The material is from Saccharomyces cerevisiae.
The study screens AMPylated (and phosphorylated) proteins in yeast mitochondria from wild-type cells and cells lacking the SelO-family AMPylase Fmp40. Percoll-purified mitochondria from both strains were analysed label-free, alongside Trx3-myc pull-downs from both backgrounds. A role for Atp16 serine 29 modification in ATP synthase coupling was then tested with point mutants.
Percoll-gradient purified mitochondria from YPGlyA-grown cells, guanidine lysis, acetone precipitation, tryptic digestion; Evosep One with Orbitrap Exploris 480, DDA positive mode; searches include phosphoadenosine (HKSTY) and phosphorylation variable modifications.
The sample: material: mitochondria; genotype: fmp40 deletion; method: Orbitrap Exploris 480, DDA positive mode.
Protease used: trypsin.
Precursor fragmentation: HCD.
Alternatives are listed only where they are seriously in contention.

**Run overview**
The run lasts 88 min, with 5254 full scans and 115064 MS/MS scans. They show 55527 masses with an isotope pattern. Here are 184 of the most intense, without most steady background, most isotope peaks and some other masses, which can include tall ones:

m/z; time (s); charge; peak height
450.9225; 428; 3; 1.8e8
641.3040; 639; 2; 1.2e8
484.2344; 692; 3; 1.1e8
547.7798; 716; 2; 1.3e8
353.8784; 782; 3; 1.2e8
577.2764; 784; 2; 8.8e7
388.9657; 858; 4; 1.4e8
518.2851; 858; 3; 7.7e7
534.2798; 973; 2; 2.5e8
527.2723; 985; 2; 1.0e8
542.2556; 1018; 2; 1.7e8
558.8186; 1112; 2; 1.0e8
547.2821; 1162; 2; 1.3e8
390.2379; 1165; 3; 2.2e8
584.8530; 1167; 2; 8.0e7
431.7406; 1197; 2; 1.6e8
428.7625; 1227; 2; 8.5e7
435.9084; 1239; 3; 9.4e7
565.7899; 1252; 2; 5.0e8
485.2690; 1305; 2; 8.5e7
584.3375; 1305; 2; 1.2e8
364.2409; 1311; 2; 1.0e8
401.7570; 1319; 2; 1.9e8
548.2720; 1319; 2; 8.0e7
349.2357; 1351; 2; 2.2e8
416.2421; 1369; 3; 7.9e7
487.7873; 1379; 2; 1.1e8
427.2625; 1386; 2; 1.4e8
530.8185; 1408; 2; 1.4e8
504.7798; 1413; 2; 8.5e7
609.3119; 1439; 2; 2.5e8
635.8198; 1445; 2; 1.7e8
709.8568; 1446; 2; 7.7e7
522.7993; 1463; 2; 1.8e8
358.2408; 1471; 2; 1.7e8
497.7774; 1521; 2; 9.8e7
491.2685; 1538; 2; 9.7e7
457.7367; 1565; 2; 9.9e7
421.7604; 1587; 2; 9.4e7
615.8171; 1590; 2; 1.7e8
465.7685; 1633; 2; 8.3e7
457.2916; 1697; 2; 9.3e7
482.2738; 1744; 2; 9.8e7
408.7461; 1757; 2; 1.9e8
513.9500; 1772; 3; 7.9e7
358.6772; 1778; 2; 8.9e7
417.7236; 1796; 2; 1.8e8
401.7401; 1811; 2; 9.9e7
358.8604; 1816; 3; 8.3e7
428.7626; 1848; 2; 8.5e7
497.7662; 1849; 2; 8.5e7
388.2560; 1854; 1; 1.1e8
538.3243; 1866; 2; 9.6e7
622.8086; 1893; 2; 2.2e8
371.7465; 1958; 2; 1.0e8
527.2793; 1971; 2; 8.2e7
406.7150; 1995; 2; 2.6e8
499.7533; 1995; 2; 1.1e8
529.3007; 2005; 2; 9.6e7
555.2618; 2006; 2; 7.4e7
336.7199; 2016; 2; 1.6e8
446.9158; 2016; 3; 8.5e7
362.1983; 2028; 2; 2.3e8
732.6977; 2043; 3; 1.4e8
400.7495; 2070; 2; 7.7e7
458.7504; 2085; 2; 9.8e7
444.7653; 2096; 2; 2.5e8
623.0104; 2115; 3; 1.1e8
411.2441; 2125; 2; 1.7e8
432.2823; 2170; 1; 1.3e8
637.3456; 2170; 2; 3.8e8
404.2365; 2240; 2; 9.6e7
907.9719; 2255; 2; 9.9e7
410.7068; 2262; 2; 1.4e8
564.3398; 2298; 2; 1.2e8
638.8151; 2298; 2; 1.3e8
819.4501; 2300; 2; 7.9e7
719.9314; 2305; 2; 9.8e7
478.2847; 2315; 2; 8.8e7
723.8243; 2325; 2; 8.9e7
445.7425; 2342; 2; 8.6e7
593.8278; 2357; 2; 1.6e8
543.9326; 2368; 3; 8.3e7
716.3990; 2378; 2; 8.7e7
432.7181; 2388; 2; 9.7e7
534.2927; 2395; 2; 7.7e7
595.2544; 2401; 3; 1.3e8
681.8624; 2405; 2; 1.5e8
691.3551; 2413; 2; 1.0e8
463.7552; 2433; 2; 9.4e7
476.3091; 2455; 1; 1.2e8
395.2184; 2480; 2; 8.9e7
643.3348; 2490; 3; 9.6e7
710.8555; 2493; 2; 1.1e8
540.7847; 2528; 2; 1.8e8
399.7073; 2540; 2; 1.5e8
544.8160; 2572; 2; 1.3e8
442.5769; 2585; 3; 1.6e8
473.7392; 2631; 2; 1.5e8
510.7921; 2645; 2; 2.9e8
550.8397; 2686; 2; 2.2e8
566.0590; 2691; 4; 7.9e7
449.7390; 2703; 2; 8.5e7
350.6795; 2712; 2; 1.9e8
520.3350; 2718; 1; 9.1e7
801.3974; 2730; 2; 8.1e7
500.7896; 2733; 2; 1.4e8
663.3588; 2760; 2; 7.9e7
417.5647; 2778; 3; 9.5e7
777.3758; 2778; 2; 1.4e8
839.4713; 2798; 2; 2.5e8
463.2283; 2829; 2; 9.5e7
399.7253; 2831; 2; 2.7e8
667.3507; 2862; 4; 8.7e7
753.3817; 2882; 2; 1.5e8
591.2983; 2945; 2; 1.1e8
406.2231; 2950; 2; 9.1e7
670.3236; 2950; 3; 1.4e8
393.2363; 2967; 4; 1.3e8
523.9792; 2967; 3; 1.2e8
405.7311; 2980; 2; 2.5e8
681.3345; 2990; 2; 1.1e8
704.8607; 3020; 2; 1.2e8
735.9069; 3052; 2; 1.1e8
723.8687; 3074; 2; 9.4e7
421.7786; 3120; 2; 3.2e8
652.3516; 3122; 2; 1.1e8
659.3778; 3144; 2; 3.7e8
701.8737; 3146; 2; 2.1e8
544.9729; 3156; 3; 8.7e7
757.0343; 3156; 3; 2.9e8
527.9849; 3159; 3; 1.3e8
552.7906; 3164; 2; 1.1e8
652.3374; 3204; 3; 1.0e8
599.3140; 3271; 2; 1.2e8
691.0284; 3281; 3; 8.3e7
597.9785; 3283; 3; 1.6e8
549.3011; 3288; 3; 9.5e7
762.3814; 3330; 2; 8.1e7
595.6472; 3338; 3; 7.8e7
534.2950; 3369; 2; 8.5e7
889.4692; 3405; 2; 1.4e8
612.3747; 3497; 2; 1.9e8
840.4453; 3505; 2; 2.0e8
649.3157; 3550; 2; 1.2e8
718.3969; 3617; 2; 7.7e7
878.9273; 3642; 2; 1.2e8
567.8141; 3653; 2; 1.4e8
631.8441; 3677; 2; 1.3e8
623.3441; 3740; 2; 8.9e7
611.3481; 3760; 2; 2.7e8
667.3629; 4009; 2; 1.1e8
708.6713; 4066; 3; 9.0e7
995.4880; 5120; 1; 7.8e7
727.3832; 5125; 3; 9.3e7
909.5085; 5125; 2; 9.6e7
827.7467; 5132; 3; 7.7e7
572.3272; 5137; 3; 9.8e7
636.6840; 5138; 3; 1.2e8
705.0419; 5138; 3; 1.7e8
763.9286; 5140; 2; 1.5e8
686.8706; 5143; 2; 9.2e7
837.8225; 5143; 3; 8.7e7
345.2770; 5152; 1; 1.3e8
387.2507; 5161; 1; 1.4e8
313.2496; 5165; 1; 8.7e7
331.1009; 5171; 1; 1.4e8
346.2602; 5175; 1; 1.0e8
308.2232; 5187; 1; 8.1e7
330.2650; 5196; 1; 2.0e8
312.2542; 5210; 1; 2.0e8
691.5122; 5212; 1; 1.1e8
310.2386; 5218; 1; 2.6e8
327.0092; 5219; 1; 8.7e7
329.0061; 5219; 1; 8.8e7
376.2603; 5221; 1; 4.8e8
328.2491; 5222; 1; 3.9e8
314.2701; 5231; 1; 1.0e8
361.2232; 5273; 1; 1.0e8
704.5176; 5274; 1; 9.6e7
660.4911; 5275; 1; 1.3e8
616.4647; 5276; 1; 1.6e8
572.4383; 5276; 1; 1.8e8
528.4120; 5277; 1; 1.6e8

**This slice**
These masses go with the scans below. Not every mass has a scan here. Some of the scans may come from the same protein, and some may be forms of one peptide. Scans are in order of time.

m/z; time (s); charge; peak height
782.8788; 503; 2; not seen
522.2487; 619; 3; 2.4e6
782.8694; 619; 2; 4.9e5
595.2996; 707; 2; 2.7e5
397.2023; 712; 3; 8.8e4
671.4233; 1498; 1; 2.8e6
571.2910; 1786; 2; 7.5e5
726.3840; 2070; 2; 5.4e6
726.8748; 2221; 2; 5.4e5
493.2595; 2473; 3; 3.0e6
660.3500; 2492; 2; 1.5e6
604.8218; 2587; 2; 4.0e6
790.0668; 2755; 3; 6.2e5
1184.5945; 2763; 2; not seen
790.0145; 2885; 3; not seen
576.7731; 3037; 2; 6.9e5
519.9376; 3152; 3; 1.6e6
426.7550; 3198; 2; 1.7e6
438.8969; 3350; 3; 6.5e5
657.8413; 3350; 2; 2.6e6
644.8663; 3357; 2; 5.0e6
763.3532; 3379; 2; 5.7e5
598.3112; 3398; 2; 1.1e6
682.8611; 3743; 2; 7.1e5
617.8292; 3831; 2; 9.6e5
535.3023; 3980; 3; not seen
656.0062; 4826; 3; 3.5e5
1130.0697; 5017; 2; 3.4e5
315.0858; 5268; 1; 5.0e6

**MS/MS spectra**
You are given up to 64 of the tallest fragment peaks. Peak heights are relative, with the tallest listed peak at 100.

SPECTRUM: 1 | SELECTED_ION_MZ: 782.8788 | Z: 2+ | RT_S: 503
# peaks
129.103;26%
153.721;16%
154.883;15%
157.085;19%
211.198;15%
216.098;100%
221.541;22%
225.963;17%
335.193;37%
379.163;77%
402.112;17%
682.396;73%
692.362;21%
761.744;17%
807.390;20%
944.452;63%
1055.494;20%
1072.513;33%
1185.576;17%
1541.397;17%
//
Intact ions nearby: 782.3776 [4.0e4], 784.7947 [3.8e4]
Possible peptides:
1. TNYIQHDNGSVSTK selected as M+1	99%
Source protein: Mitochondrial chaperone BCS1 (BCS1, P32839)
What each peak is: 129.103 [y1-H2O] | 216.098 [b2] | 335.193 [y3] | 379.163 [b3] | 692.362 [y7] | 807.390 [y8] | 944.452 [y9] | 1055.494 [y10-NH3] | 1072.513 [y10] | 1185.576 [y11]

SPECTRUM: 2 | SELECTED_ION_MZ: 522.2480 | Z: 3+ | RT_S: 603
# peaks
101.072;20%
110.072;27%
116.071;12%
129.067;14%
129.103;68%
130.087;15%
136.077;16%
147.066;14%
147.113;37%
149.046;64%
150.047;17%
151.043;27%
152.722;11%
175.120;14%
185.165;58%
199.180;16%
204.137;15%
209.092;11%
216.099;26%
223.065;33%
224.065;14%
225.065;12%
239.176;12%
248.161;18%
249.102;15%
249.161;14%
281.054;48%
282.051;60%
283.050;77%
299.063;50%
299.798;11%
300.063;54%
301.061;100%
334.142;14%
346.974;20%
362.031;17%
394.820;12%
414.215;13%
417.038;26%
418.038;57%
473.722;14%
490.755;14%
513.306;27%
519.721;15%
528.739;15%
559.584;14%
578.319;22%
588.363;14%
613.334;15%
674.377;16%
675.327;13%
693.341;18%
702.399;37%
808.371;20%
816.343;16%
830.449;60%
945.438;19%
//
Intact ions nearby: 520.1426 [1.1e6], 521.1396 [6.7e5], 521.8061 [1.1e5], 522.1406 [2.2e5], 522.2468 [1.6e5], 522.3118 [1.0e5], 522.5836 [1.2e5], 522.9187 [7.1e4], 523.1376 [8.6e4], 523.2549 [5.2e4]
Possible peptides:
1. TNYIQHDN[Deamidated]GSVSTK	98%
Source protein: Mitochondrial chaperone BCS1 (BCS1, P32839)
What each peak is: 101.072 [immonium Q] | 110.072 [immonium H] | 116.071 [y2-NH3++] | 129.103 [y1-H2O] | 130.087 [y1-NH3] | 136.077 [immonium Y] | 147.113 [y1] | 216.099 [b2] | 248.161 [y2] | 528.739 [y10-NH3++] | 578.319 [y6] | 675.327 [y12++] | 693.341 [y7] | 808.371 [y8] | 945.438 [y9]

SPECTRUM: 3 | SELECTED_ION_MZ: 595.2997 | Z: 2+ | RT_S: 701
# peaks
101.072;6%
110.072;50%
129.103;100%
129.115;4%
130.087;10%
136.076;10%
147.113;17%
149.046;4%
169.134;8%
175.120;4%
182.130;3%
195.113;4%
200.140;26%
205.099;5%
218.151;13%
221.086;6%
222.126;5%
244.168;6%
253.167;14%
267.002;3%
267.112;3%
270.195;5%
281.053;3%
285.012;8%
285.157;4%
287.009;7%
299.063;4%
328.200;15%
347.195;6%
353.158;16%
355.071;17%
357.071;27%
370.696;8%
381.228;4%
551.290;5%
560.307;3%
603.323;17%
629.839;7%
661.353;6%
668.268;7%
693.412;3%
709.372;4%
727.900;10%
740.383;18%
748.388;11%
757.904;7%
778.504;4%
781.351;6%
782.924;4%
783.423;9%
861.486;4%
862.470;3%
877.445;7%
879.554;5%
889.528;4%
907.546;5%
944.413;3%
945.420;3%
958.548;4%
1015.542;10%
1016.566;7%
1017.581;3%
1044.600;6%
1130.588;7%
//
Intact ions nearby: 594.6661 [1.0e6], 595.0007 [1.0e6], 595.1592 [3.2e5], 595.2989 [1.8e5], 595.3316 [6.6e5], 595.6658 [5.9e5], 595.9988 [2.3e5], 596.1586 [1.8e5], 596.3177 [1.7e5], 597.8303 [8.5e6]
Possible peptides:
1. HENASEIYVK	99%
Source protein: Probable phospholipase YOR022C, mitochondrial (YOR022C, Q12204)
What each peak is: 110.072 [immonium H] | 129.103 [y1-H2O] | 130.087 [y1-NH3] | 136.076 [immonium Y] | 147.113 [y1] | 267.112 [b2] | 353.158 [a3] | 668.268 [b6] | 781.351 [b7] | 944.413 [b8] | 945.420 [b8 iso1]

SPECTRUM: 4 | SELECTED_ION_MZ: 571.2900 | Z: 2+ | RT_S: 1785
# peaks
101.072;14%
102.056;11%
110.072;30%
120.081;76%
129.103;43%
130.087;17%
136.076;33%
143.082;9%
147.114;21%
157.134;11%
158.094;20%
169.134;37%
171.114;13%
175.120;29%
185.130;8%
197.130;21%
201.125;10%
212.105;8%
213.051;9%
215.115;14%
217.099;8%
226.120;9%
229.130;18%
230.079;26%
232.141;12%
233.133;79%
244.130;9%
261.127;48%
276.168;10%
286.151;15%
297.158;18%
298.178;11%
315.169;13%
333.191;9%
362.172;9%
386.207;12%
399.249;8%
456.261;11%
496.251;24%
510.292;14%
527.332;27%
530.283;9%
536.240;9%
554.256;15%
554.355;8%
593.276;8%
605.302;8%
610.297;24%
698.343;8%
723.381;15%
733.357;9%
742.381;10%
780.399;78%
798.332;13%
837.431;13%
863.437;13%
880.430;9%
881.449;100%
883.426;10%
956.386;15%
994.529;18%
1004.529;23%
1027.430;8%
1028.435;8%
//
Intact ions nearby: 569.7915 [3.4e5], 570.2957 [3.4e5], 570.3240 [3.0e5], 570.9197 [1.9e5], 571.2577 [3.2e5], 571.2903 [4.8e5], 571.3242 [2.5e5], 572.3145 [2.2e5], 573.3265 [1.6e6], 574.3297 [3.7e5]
Possible peptides:
1. M[Oxidation]LTGLNYTGR	99%
Source protein: Probable phospholipase YOR022C, mitochondrial (YOR022C, Q12204)
What each peak is: 136.076 [immonium Y] | 158.094 [y1-NH3] | 171.114 [int(GL)] | 175.120 [y1] | 197.130 [b2-CH4SO] | 215.115 [y2-NH3] | 232.141 [y2] | 233.133 [a2] | 261.127 [b2] | 298.178 [b3-CH4SO] | 333.191 [y3] | 362.172 [b3] | 386.207 [int(TGLN)] | 496.251 [y4] | 593.276 [y5-NH3] | 610.297 [y5] | 723.381 [y6] | 780.399 [y7] | 863.437 [y8-H2O] | 881.449 [y8] | 994.529 [y9]

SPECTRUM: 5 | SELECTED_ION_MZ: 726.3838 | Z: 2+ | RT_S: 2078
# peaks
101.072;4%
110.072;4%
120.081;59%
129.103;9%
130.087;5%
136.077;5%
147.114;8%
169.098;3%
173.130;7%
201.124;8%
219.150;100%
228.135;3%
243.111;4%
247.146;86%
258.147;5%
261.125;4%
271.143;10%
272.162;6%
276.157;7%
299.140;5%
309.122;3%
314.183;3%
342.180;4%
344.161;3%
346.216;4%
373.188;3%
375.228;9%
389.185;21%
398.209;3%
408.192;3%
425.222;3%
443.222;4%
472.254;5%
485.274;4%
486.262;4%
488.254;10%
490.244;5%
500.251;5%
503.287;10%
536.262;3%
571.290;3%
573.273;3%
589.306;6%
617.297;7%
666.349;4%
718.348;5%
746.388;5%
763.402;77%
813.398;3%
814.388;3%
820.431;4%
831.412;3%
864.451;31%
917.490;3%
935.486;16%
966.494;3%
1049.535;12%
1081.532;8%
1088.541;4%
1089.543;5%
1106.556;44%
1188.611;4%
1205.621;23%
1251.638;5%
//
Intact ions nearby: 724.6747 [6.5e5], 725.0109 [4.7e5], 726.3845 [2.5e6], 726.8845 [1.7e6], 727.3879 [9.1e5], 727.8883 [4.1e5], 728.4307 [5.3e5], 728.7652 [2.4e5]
Possible peptides:
1. VFVGNATPYQVEK	99%
Source protein: Mitochondrial chaperone BCS1 (BCS1, P32839)
What each peak is: 101.072 [immonium Q] | 120.081 [immonium F] | 129.103 [y1-H2O] | 130.087 [y1-NH3] | 136.077 [immonium Y] | 147.114 [y1] | 219.150 [a2] | 228.135 [int(QV)] | 243.111 [int(GNA)] | 247.146 [b2] | 258.147 [y2-H2O] | 261.125 [int(PY)] | 271.143 [int(VGN)] | 276.157 [y2] | 342.180 [int(VGNA)] | 344.161 [int(GNAT)] | 346.216 [b3] | 375.228 [y3] | 389.185 [int(PYQ)] | 485.274 [y4-H2O] | 486.262 [y4-NH3] | 488.254 [int(PYQV)] | 500.251 [b5-NH3] | 503.287 [y4] | 571.290 [b6-NH3] | 617.297 [int(PYQVE)] | 666.349 [y5] | 763.402 [y6] | 864.451 [y7] | 917.490 [y8-H2O] | 935.486 [y8] | 1049.535 [y9] | 1088.541 [y10-H2O] | 1106.556 [y10] | 1188.611 [y11-NH3] | 1205.621 [y11]

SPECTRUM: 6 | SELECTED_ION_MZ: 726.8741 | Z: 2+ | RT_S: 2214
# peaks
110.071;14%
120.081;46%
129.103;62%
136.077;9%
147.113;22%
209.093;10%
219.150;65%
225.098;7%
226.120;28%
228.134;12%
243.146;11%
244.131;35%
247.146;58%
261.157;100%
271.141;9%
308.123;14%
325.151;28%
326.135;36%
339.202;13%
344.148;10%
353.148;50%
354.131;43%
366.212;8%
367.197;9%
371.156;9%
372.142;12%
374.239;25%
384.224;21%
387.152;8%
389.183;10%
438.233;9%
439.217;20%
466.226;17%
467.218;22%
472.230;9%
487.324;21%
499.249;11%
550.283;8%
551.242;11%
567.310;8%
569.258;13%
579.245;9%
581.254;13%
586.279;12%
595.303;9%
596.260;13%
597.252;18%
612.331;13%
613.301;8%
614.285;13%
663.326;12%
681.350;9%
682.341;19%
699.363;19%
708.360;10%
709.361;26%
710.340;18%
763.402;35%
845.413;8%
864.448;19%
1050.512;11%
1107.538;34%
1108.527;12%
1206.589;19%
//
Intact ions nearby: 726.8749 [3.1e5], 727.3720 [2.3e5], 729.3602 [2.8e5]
Compared with scan 5, the neutral mass is about 0.98 Da heavier. Shared peaks include that scan's b2, y1, y6 and y7. Shifted by that mass: that scan's y9 to 1050.512, y10 to 1107.538, y11 to 1206.589.
Possible peptides:
1. VFVGN[Deamidated]ATPYQVEK	98%
Source protein: Mitochondrial chaperone BCS1 (BCS1, P32839)
What each peak is: 120.081 [immonium F] | 129.103 [y1-H2O] | 136.077 [immonium Y] | 147.113 [y1] | 219.150 [a2] | 247.146 [b2] | 389.183 [int(PYQ)] | 763.402 [y6] | 864.448 [y7] | 1050.512 [y9] | 1107.538 [y10] | 1206.589 [y11]

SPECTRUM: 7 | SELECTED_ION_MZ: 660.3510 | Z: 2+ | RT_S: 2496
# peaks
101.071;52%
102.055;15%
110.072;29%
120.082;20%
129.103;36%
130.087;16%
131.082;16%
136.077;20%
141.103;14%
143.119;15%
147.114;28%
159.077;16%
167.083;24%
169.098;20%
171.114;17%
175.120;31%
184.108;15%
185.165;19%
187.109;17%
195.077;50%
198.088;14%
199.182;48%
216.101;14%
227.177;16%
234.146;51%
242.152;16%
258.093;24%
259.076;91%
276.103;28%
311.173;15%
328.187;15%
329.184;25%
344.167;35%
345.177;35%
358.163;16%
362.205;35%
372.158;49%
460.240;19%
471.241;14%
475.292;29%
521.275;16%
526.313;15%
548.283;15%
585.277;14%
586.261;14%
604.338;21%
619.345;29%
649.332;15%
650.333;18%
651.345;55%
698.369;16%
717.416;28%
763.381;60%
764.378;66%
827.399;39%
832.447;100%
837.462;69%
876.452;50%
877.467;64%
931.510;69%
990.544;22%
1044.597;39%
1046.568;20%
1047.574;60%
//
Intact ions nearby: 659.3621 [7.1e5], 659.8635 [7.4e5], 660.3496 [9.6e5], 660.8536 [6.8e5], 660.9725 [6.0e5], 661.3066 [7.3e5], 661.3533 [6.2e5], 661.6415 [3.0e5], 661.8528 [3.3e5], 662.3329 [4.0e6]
Possible peptides:
1. QM[Oxidation]IVDLEIQSK	99%
Source protein: Mitochondrial chaperone BCS1 (BCS1, P32839)
What each peak is: 101.071 [a1] | 102.055 [immonium E] | 129.103 [y1-H2O] | 130.087 [y1-NH3] | 147.114 [y1] | 198.088 [int(QS-H2O)] | 216.101 [int(QS)] | 234.146 [y2] | 242.152 [int(IQ)] | 258.093 [b2-H2O] | 259.076 [b2-NH3] | 276.103 [b2] | 311.173 [int(IQS-H2O)] | 328.187 [int(IVD)] | 329.184 [int(IQS)] | 345.177 [y3-NH3] | 358.163 [int(DLE)] | 362.205 [y3] | 372.158 [b3-NH3] | 475.292 [y4] | 585.277 [b5-H2O] | 586.261 [b5-NH3] | 604.338 [y5] | 651.345 [p-H2O++] | 698.369 [b6-H2O] | 717.416 [y6] | 827.399 [b7-H2O] | 832.447 [y7] | 931.510 [y8] | 1044.597 [y9]

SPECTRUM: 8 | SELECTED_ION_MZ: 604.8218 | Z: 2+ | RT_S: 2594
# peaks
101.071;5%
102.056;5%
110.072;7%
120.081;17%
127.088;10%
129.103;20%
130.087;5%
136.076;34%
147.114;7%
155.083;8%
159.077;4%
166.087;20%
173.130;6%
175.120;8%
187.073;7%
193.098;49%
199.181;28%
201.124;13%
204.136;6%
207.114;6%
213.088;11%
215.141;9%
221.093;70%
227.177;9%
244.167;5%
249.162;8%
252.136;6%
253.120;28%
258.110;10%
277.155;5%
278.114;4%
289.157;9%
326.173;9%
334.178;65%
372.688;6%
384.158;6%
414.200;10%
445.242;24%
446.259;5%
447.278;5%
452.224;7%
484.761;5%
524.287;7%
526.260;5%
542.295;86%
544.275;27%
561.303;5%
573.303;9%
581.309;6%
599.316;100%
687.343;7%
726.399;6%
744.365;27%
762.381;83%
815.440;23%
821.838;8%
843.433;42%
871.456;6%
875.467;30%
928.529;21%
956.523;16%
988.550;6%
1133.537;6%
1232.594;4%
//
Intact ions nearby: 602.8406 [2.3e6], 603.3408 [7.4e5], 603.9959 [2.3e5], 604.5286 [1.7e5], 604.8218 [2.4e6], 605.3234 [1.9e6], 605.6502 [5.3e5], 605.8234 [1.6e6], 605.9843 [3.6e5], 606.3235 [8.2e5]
Possible peptides:
1. GYLLYGPPGSGK	99%
Source protein: Mitochondrial chaperone BCS1 (BCS1, P32839)
What each peak is: 127.088 [int(GP-CO)] | 129.103 [y1-H2O] | 130.087 [y1-NH3] | 136.076 [immonium Y] | 147.114 [y1] | 155.083 [int(GP)] | 193.098 [a2] | 199.181 [int(LL-CO)] | 204.136 [y2] | 221.093 [b2] | 227.177 [int(LL)] | 249.162 [int(YL-CO)] | 252.136 [int(GPP)] | 277.155 [int(YL)] | 334.178 [b3] | 372.688 [y8-H2O++] | 445.242 [y5] | 524.287 [y6-H2O] | 542.295 [y6] | 581.309 [y7-H2O] | 599.316 [y7] | 744.365 [y8-H2O] | 762.381 [y8] | 875.467 [y9] | 988.550 [y10]

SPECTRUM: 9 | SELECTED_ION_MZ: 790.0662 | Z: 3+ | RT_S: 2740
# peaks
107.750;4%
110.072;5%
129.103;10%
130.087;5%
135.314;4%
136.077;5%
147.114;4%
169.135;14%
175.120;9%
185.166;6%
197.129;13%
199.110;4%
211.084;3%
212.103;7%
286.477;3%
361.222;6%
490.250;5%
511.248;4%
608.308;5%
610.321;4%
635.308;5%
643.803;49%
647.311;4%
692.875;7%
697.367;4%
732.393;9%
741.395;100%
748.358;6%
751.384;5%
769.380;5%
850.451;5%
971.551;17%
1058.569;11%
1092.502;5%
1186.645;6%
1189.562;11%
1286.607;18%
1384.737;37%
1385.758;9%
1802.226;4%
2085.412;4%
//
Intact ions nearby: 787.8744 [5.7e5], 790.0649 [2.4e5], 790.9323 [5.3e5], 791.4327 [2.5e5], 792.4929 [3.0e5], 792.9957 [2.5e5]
Possible peptides:
1. QATPNLSGVITPPTNETGNDSVR	90%
Source protein: Mitochondrial chaperone BCS1 (BCS1, P32839)
What each peak is: 175.120 [y1] | 361.222 [y3] | 608.308 [b6-NH3] | 643.803 [y12++] | 647.311 [y6] | 741.395 [a8] | 748.358 [y7] | 751.384 [b8-H2O] | 769.380 [b8] | 850.451 [b9-H2O] | 1092.502 [y10] | 1189.562 [y11] | 1286.607 [y12]

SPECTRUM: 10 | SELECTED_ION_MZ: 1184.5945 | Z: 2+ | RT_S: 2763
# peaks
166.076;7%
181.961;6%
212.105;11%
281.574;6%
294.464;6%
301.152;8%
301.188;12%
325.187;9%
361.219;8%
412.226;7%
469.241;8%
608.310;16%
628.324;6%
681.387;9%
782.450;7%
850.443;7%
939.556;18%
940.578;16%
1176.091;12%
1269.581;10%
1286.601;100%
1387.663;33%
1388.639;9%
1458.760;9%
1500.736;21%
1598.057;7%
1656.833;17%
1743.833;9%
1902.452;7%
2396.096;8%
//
Possible peptides:
1. QATPNLSGVITPPTNETGNDSVR	90%
Source protein: Mitochondrial chaperone BCS1 (BCS1, P32839)
What each peak is: 212.105 [int(PN)] | 301.152 [b3] | 325.187 [int(PNL)] | 361.219 [y3] | 469.241 [int(PNLSG)] | 608.310 [b6-NH3] | 850.443 [b9-H2O] | 1176.091 [p-NH3++] | 1269.581 [y12-NH3] | 1286.601 [y12] | 1387.663 [y13] | 1500.736 [y14] | 1656.833 [y16] | 1743.833 [y17]

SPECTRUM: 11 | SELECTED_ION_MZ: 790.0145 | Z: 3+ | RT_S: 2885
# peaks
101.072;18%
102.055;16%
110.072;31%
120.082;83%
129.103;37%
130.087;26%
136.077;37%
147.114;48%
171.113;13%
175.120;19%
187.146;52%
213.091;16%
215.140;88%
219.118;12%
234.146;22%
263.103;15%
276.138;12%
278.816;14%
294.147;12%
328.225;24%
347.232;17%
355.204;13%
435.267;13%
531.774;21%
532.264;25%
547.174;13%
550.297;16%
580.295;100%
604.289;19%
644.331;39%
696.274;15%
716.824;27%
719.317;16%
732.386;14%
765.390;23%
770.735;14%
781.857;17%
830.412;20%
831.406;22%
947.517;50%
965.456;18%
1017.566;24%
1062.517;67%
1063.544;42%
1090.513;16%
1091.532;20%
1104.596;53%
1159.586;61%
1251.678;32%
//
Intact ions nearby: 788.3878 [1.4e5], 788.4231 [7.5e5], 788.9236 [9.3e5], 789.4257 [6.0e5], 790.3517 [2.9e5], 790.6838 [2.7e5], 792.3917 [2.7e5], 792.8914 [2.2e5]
Possible peptides:
1. FDDSNDDPTTTPPAESQDIFR	90%
Source protein: Probable phospholipase YOR022C, mitochondrial (YOR022C, Q12204)
What each peak is: 101.072 [immonium Q] | 102.055 [immonium E] | 120.082 [immonium F] | 175.120 [y1] | 263.103 [b2] | 435.267 [y3] | 531.774 [y9++] | 550.297 [y4] | 580.295 [y10++] | 765.390 [y6] | 965.456 [y8] | 1062.517 [y9] | 1159.586 [y10]

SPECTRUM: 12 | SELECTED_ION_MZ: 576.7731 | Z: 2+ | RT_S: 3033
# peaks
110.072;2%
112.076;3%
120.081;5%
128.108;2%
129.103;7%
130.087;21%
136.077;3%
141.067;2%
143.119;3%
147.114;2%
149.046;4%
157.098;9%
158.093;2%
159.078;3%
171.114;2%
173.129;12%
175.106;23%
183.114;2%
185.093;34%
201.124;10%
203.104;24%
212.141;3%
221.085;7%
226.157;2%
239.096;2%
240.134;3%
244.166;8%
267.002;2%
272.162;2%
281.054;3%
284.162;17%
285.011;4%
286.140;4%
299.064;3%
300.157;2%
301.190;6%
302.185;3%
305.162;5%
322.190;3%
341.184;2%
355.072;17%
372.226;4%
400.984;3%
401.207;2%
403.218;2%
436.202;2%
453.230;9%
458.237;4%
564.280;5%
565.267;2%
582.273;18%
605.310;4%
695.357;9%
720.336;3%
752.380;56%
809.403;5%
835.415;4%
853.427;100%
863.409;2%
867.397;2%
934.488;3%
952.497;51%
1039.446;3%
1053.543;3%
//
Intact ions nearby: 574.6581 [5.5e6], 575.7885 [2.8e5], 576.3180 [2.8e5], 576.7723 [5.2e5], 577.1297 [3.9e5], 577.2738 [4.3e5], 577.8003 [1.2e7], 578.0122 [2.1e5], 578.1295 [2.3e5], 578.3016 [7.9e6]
Possible peptides:
1. LGDFDFPADR	90%
Source protein: Mitochondrial translation factor 2 (MTF2, P10849)
What each peak is: 120.081 [immonium F] | 143.119 [a2] | 158.093 [y1-NH3] | 171.114 [b2] | 286.140 [b3] | 458.237 [y4] | 605.310 [y5] | 720.336 [y6] | 863.409 [b8] | 867.397 [y7] | 1039.446 [y9]

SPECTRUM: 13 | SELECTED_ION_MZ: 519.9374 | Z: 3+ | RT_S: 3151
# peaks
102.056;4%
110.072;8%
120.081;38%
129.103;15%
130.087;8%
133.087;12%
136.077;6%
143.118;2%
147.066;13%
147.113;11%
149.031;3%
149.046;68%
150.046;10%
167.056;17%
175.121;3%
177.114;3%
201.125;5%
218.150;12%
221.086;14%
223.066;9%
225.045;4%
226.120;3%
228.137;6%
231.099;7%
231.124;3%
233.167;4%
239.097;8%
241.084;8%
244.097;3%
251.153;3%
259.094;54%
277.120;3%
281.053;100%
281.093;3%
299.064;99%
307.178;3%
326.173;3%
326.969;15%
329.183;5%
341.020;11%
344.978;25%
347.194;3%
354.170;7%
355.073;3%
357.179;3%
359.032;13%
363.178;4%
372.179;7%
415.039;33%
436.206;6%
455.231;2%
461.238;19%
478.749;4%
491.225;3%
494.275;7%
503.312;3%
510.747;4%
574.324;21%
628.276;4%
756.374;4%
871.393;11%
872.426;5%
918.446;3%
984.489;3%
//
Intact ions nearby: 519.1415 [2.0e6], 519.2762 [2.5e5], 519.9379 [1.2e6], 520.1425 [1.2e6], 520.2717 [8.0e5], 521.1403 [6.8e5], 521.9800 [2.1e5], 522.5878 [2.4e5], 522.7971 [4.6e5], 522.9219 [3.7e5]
Possible peptides:
1. DKHLFDDILNEAK	99%
Source protein: Mitochondrial chaperone BCS1 (BCS1, P32839)
What each peak is: 102.056 [immonium E] | 110.072 [immonium H] | 120.081 [immonium F] | 129.103 [y1-H2O] | 130.087 [y1-NH3] | 147.113 [y1] | 201.125 [y2-NH3] | 218.150 [y2] | 226.120 [b2-H2O] | 231.124 [y4++] | 329.183 [y3-H2O] | 347.194 [y3] | 357.179 [int(LNE)] | 363.178 [b3-H2O] | 436.206 [b7++] | 461.238 [y4] | 494.275 [b4] | 574.324 [y5] | 756.374 [b6] | 871.393 [b7] | 984.489 [b8]

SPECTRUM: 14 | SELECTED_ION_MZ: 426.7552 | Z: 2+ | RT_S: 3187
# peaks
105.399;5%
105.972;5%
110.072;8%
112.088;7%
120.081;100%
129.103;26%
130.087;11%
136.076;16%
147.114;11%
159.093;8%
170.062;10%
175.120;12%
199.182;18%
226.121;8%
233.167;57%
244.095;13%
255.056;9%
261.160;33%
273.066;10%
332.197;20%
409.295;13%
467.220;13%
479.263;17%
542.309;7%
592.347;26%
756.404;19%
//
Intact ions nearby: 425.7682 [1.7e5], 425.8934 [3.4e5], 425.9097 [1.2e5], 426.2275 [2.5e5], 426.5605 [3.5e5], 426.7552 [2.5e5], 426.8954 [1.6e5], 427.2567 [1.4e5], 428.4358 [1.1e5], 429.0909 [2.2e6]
Possible peptides:
1. FILFANK	99%
Source protein: Probable phospholipase YOR022C, mitochondrial (YOR022C, Q12204)
What each peak is: 120.081 [immonium F] | 129.103 [y1-H2O] | 130.087 [y1-NH3] | 147.114 [y1] | 233.167 [a2] | 261.160 [b2] | 332.197 [y3] | 479.263 [y4] | 592.347 [b5]

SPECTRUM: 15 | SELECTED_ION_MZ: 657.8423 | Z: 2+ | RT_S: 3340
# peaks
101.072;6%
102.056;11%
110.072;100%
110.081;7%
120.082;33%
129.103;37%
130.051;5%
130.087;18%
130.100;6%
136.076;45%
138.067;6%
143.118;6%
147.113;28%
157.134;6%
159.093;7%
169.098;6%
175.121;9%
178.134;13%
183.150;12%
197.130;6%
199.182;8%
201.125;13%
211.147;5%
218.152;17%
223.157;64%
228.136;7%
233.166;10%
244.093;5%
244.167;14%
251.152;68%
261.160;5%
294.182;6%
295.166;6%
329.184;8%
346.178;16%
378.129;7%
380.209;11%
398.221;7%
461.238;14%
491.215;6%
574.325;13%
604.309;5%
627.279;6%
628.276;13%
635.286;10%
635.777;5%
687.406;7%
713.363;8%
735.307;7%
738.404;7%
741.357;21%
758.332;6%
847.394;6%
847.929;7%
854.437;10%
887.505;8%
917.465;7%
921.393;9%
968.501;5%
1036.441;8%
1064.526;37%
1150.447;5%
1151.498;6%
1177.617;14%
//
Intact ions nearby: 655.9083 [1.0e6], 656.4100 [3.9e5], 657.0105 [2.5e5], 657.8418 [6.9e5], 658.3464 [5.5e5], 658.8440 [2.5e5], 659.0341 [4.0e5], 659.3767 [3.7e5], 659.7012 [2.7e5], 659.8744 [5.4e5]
Compared with scan 13, the neutral mass is about 243.12 Da lighter. Shared peaks include scan 13's y1, y2, y4 and y5. Moved by the same mass: scan 13's b4 to 251.152 (b2 here), b7 to 628.276 (b5 here), b8 to 741.357 (b6 here).
Possible peptides:
1. HLFDDILNEAK	99%
Source protein: Mitochondrial chaperone BCS1 (BCS1, P32839)
What each peak is: 102.056 [immonium E] | 110.072 [immonium H] | 120.082 [immonium F] | 129.103 [y1-H2O] | 130.087 [y1-NH3] | 147.113 [y1] | 201.125 [y2-NH3] | 218.152 [y2] | 223.157 [a2] | 228.136 [int(LN)] | 233.166 [int(LF-CO)] | 244.093 [int(NE)] | 251.152 [b2] | 261.160 [int(LF)] | 329.184 [y3-H2O] | 378.129 [int(FDD)] | 380.209 [b3-H2O] | 398.221 [b3] | 461.238 [y4] | 491.215 [int(LFDD)] | 574.325 [y5] | 628.276 [b5] | 687.406 [y6] | 713.363 [a6] | 741.357 [b6] | 854.437 [b7] | 917.465 [y8] | 968.501 [b8] | 1064.526 [y9] | 1177.617 [y10]

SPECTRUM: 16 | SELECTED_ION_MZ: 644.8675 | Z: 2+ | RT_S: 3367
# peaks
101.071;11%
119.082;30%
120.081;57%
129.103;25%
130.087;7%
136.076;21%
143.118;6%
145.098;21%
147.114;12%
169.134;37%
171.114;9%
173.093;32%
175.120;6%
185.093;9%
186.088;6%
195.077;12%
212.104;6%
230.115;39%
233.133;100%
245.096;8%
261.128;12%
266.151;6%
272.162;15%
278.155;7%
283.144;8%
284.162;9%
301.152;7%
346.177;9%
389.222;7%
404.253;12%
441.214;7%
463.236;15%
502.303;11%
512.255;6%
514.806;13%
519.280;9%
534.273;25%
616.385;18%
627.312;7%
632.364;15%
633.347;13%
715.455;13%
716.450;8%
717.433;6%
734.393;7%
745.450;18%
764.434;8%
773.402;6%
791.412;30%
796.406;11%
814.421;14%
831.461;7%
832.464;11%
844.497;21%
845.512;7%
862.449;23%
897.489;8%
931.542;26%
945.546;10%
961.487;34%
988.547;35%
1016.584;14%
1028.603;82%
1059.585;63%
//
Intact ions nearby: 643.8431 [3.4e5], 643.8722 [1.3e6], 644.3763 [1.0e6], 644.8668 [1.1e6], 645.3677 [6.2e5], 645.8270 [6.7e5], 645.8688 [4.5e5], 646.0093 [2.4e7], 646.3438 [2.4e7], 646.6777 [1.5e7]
Possible peptides:
1. M[Oxidation]LPSVILDSGIK	99%
Source protein: Mitochondrial chaperone BCS1 (BCS1, P32839)
What each peak is: 129.103 [y1-H2O] | 130.087 [y1-NH3] | 147.114 [y1] | 233.133 [a2] | 261.128 [b2] | 266.151 [int(PSV-H2O)] | 284.162 [int(PSV)] | 404.253 [y4] | 514.806 [y10++] | 519.280 [y5] | 632.364 [y6] | 745.450 [y7] | 931.542 [y9] | 1028.603 [y10]

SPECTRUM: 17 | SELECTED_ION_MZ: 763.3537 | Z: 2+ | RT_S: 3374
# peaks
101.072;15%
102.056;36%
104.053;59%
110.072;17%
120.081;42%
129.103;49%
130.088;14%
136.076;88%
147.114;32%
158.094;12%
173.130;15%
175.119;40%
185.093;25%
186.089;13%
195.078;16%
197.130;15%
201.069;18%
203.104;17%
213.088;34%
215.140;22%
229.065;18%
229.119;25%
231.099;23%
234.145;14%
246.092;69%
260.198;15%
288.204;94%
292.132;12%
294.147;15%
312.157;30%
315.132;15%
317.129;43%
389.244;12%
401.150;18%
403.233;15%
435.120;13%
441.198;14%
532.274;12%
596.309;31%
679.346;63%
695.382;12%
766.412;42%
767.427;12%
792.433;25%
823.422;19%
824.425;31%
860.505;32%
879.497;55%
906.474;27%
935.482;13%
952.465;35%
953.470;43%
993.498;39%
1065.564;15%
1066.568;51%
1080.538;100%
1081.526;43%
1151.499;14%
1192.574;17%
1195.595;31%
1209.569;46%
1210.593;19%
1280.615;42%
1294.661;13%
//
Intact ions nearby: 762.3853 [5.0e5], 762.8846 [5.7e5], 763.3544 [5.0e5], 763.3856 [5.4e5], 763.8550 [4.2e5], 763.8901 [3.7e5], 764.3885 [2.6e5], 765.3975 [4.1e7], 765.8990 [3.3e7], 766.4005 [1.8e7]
Possible peptides:
1. MNAESSNIFEDIR	99%
Source protein: Mitochondrial translation factor 2 (MTF2, P10849)
What each peak is: 102.056 [immonium E] | 104.053 [immonium M] | 120.081 [immonium F] | 158.094 [y1-NH3] | 175.119 [y1] | 229.065 [b2-NH3] | 246.092 [b2] | 288.204 [y2] | 315.132 [int(NAE)] | 317.129 [b3] | 403.233 [y3] | 532.274 [y4] | 679.346 [y5] | 792.433 [y6] | 906.474 [y7] | 993.498 [y8] | 1080.538 [y9] | 1209.569 [y10] | 1280.615 [y11]

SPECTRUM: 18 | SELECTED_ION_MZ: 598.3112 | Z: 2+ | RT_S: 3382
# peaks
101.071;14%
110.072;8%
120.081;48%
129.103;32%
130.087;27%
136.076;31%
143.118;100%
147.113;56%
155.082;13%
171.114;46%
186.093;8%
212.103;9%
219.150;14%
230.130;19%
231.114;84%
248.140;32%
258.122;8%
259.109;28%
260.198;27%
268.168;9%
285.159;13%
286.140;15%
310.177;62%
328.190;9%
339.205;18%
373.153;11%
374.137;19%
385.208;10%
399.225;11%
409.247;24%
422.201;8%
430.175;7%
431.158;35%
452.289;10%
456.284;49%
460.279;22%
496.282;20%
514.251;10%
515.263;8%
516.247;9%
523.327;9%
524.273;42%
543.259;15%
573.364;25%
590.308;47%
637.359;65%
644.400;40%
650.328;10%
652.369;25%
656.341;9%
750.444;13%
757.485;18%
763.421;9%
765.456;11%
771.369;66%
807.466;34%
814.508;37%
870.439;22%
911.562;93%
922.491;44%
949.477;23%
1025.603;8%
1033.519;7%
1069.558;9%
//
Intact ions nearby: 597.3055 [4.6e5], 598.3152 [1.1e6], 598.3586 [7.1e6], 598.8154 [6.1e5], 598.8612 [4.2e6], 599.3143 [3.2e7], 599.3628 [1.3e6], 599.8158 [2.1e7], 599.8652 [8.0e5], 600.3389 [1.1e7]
Possible peptides:
1. VFGELFEAGAR	90%
Source protein: Mitochondrial translation factor 2 (MTF2, P10849)
What each peak is: 120.081 [immonium F] | 219.150 [a2] | 650.328 [y6] | 763.421 [y7] | 949.477 [y9]

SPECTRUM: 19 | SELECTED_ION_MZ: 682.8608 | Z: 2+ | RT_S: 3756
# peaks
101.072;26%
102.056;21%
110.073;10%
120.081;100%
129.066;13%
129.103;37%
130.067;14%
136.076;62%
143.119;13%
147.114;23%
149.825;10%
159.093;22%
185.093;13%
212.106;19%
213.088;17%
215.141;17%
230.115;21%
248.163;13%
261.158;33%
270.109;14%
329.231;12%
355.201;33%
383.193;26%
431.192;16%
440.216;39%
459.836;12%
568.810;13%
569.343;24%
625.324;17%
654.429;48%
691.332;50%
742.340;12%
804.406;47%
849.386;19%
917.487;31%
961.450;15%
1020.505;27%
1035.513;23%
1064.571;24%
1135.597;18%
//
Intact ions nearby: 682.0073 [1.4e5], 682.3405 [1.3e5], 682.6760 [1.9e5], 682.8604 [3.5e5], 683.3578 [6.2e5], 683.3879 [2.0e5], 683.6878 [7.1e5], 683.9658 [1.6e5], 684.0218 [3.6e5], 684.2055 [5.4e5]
Possible peptides:
1. QTAFLLSDLDGGK	99%
Source protein: Probable phospholipase YOR022C, mitochondrial (YOR022C, Q12204)
What each peak is: 101.072 [a1] | 120.081 [immonium F] | 129.103 [y1-H2O] | 147.114 [y1] | 212.106 [b2-H2O] | 213.088 [b2-NH3] | 230.115 [b2] | 261.158 [y3] | 431.192 [b4-NH3] | 691.332 [y7] | 804.406 [y8] | 1064.571 [y10] | 1135.597 [y11]

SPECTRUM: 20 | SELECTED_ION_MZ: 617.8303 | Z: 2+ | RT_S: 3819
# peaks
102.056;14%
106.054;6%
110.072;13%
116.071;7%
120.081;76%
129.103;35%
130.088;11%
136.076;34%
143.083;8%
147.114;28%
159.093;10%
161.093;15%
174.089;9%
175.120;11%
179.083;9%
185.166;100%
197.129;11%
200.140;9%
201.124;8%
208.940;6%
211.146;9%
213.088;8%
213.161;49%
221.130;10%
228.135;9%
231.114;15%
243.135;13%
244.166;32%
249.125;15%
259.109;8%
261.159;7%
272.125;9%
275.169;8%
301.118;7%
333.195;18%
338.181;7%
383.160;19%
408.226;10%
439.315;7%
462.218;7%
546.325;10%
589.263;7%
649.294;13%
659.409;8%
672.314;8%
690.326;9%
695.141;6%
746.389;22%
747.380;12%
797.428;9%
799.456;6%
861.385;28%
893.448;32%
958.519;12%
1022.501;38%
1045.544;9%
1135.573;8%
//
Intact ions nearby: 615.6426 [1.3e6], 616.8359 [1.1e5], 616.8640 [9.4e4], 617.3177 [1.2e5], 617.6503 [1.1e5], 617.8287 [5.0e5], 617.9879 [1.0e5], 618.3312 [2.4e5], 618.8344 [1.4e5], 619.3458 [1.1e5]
Possible peptides:
1. VLEFGENIWK	98%
Source protein: Probable phospholipase YOR022C, mitochondrial (YOR022C, Q12204)
What each peak is: 102.056 [immonium E] | 120.081 [immonium F] | 129.103 [y1-H2O] | 130.088 [y1-NH3] | 147.114 [y1] | 159.093 [immonium W] | 185.166 [a2] | 200.140 [int(NI-CO)] | 213.161 [b2] | 228.135 [int(NI)] | 243.135 [int(LE)] | 301.118 [int(GEN)] | 333.195 [y2] | 746.389 [y6] | 1022.501 [y8]

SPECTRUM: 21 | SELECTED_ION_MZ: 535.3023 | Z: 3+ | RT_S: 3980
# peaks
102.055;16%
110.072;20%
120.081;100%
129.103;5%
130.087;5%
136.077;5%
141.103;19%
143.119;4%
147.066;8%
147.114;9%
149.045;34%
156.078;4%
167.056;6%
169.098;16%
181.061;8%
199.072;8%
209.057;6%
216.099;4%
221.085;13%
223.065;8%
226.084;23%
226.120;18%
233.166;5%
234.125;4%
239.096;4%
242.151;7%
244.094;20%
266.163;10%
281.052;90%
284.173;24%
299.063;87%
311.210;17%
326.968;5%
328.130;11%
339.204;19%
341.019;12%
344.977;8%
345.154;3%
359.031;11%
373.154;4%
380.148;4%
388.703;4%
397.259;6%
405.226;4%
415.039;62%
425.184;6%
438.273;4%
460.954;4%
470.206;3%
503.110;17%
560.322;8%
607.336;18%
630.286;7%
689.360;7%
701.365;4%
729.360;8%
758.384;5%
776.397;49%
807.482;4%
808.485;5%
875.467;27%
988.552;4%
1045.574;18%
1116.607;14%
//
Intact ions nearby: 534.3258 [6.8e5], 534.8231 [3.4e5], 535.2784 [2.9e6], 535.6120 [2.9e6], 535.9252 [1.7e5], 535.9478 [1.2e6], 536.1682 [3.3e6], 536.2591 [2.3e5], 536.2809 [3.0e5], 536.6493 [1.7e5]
Possible peptides:
1. STRASSVSPPPVYKK	60%
Source protein: Negative regulator of sporulation PMD1 (PMD1, P32634), if the peptide is right
What each peak is: 129.103 [y1-H2O] | 130.087 [y1-NH3] | 136.077 [immonium Y] | 147.114 [y1] | 388.703 [b8++] | 438.273 [y3] | 689.360 [b7] | 758.384 [b8-H2O] | 776.397 [b8]

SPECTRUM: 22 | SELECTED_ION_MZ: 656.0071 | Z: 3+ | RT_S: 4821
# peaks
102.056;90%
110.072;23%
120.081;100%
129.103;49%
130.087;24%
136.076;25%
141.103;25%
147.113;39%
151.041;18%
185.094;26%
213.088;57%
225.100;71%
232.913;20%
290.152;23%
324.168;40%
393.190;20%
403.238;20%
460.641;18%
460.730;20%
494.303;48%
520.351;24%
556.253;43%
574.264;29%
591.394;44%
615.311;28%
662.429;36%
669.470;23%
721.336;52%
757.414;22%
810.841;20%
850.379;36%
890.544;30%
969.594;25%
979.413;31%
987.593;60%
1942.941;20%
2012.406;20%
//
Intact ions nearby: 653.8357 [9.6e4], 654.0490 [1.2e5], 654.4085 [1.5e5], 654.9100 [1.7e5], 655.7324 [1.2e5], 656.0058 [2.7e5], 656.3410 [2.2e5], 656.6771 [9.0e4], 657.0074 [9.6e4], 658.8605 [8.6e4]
Possible peptides:
1. SHVSYFEEPDIAAFILK	99%
Source protein: Probable phospholipase YOR022C, mitochondrial (YOR022C, Q12204)
What each peak is: 102.056 [immonium E] | 110.072 [immonium H] | 120.081 [immonium F] | 129.103 [y1-H2O] | 130.087 [y1-NH3] | 136.076 [immonium Y] | 147.113 [y1] | 185.094 [int(PD-CO)] | 213.088 [int(PD)] | 225.100 [b2] | 290.152 [int(AAF)] | 324.168 [b3] | 393.190 [b4-H2O] | 403.238 [int(IAAF)] | 494.303 [y9++] | 520.351 [y4] | 556.253 [b5-H2O] | 574.264 [b5] | 591.394 [y5] | 662.429 [y6] | 721.336 [b6] | 850.379 [b7] | 890.544 [y8] | 969.594 [y9-H2O] | 979.413 [b8] | 987.593 [y9]

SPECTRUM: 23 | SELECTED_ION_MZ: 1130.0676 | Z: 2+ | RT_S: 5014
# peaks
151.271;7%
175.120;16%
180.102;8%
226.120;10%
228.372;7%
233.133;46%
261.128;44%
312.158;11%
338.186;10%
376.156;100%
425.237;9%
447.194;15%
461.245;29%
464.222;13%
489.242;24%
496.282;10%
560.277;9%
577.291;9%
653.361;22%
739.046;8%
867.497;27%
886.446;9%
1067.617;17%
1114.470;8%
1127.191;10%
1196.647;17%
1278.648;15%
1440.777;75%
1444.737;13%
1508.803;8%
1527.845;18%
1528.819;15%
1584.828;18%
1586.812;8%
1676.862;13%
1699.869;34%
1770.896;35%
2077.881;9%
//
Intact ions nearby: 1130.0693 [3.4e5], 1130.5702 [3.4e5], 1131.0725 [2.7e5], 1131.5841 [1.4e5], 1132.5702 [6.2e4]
Possible peptides:
1. M[Oxidation]IDIAN[Deamidated]GSPFETVTLTTLYR	90%
Source protein: Mitochondrial chaperone BCS1 (BCS1, P32839)
What each peak is: 175.120 [y1] | 233.133 [a2] | 261.128 [b2] | 312.158 [b3-CH4SO] | 338.186 [y2] | 376.156 [b3] | 461.245 [a4] | 489.242 [b4] | 496.282 [b5-CH4SO] | 560.277 [b5] | 653.361 [y5] | 867.497 [y7] | 1067.617 [y9] | 1196.647 [y10] | 1440.777 [y12] | 1584.828 [y14] | 1699.869 [y15] | 1770.896 [y16]

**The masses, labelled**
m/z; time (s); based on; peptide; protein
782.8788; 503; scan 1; TNYIQHDNGSVSTK selected as M+1; BCS1
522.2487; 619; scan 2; TNYIQHDN[Deamidated]GSVSTK; BCS1
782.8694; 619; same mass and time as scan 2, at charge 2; TNYIQHDN[Deamidated]GSVSTK; BCS1
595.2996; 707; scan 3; HENASEIYVK; YOR022C
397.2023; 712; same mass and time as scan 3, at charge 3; HENASEIYVK; YOR022C
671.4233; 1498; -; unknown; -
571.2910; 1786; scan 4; M[Oxidation]LTGLNYTGR; YOR022C
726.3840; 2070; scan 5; VFVGNATPYQVEK; BCS1
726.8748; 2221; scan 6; VFVGN[Deamidated]ATPYQVEK; BCS1
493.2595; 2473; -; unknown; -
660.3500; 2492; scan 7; QM[Oxidation]IVDLEIQSK; BCS1
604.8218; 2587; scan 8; GYLLYGPPGSGK; BCS1
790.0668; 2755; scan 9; QATPNLSGVITPPTNETGNDSVR; BCS1
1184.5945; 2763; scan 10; QATPNLSGVITPPTNETGNDSVR; BCS1
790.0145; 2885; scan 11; FDDSNDDPTTTPPAESQDIFR; YOR022C
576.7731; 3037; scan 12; LGDFDFPADR; MTF2
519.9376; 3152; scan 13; DKHLFDDILNEAK; BCS1
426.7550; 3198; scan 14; FILFANK; YOR022C
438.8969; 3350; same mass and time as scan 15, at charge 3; HLFDDILNEAK; BCS1
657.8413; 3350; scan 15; HLFDDILNEAK; BCS1
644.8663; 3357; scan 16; M[Oxidation]LPSVILDSGIK; BCS1
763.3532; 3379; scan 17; MNAESSNIFEDIR; MTF2
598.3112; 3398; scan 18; VFGELFEAGAR; MTF2
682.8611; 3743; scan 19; QTAFLLSDLDGGK; YOR022C
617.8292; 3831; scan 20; VLEFGENIWK; YOR022C
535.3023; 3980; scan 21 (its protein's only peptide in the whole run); STRASSVSPPPVYKK (uncertain); PMD1, if the peptide is right (rests on one peptide)
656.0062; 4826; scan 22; SHVSYFEEPDIAAFILK; YOR022C
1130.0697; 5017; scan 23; M[Oxidation]IDIAN[Deamidated]GSPFETVTLTTLYR; BCS1
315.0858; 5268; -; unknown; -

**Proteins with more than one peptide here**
- Scans 1, 2, 5, 6, 7, 8, 9, 10, 13, 15, 16 and 23: 9 peptides of Mitochondrial chaperone BCS1 (BCS1, P32839). These scans cover residues 13-35, 82-92, 118-131, 160-192, 224-235, 262-273 and 384-396 of its 456 residues.
- Scans 3, 4, 11, 14, 19, 20 and 22: 7 peptides of Probable phospholipase YOR022C, mitochondrial (YOR022C, Q12204). These scans cover residues 136-156, 187-206, 611-620, 651-660, 680-696 and 702-711 of its 715 residues.
- Scans 12, 17 and 18: 3 peptides of Mitochondrial translation factor 2 (MTF2, P10849). These scans cover residues 56-66, 254-266 and 294-303 of its 440 residues.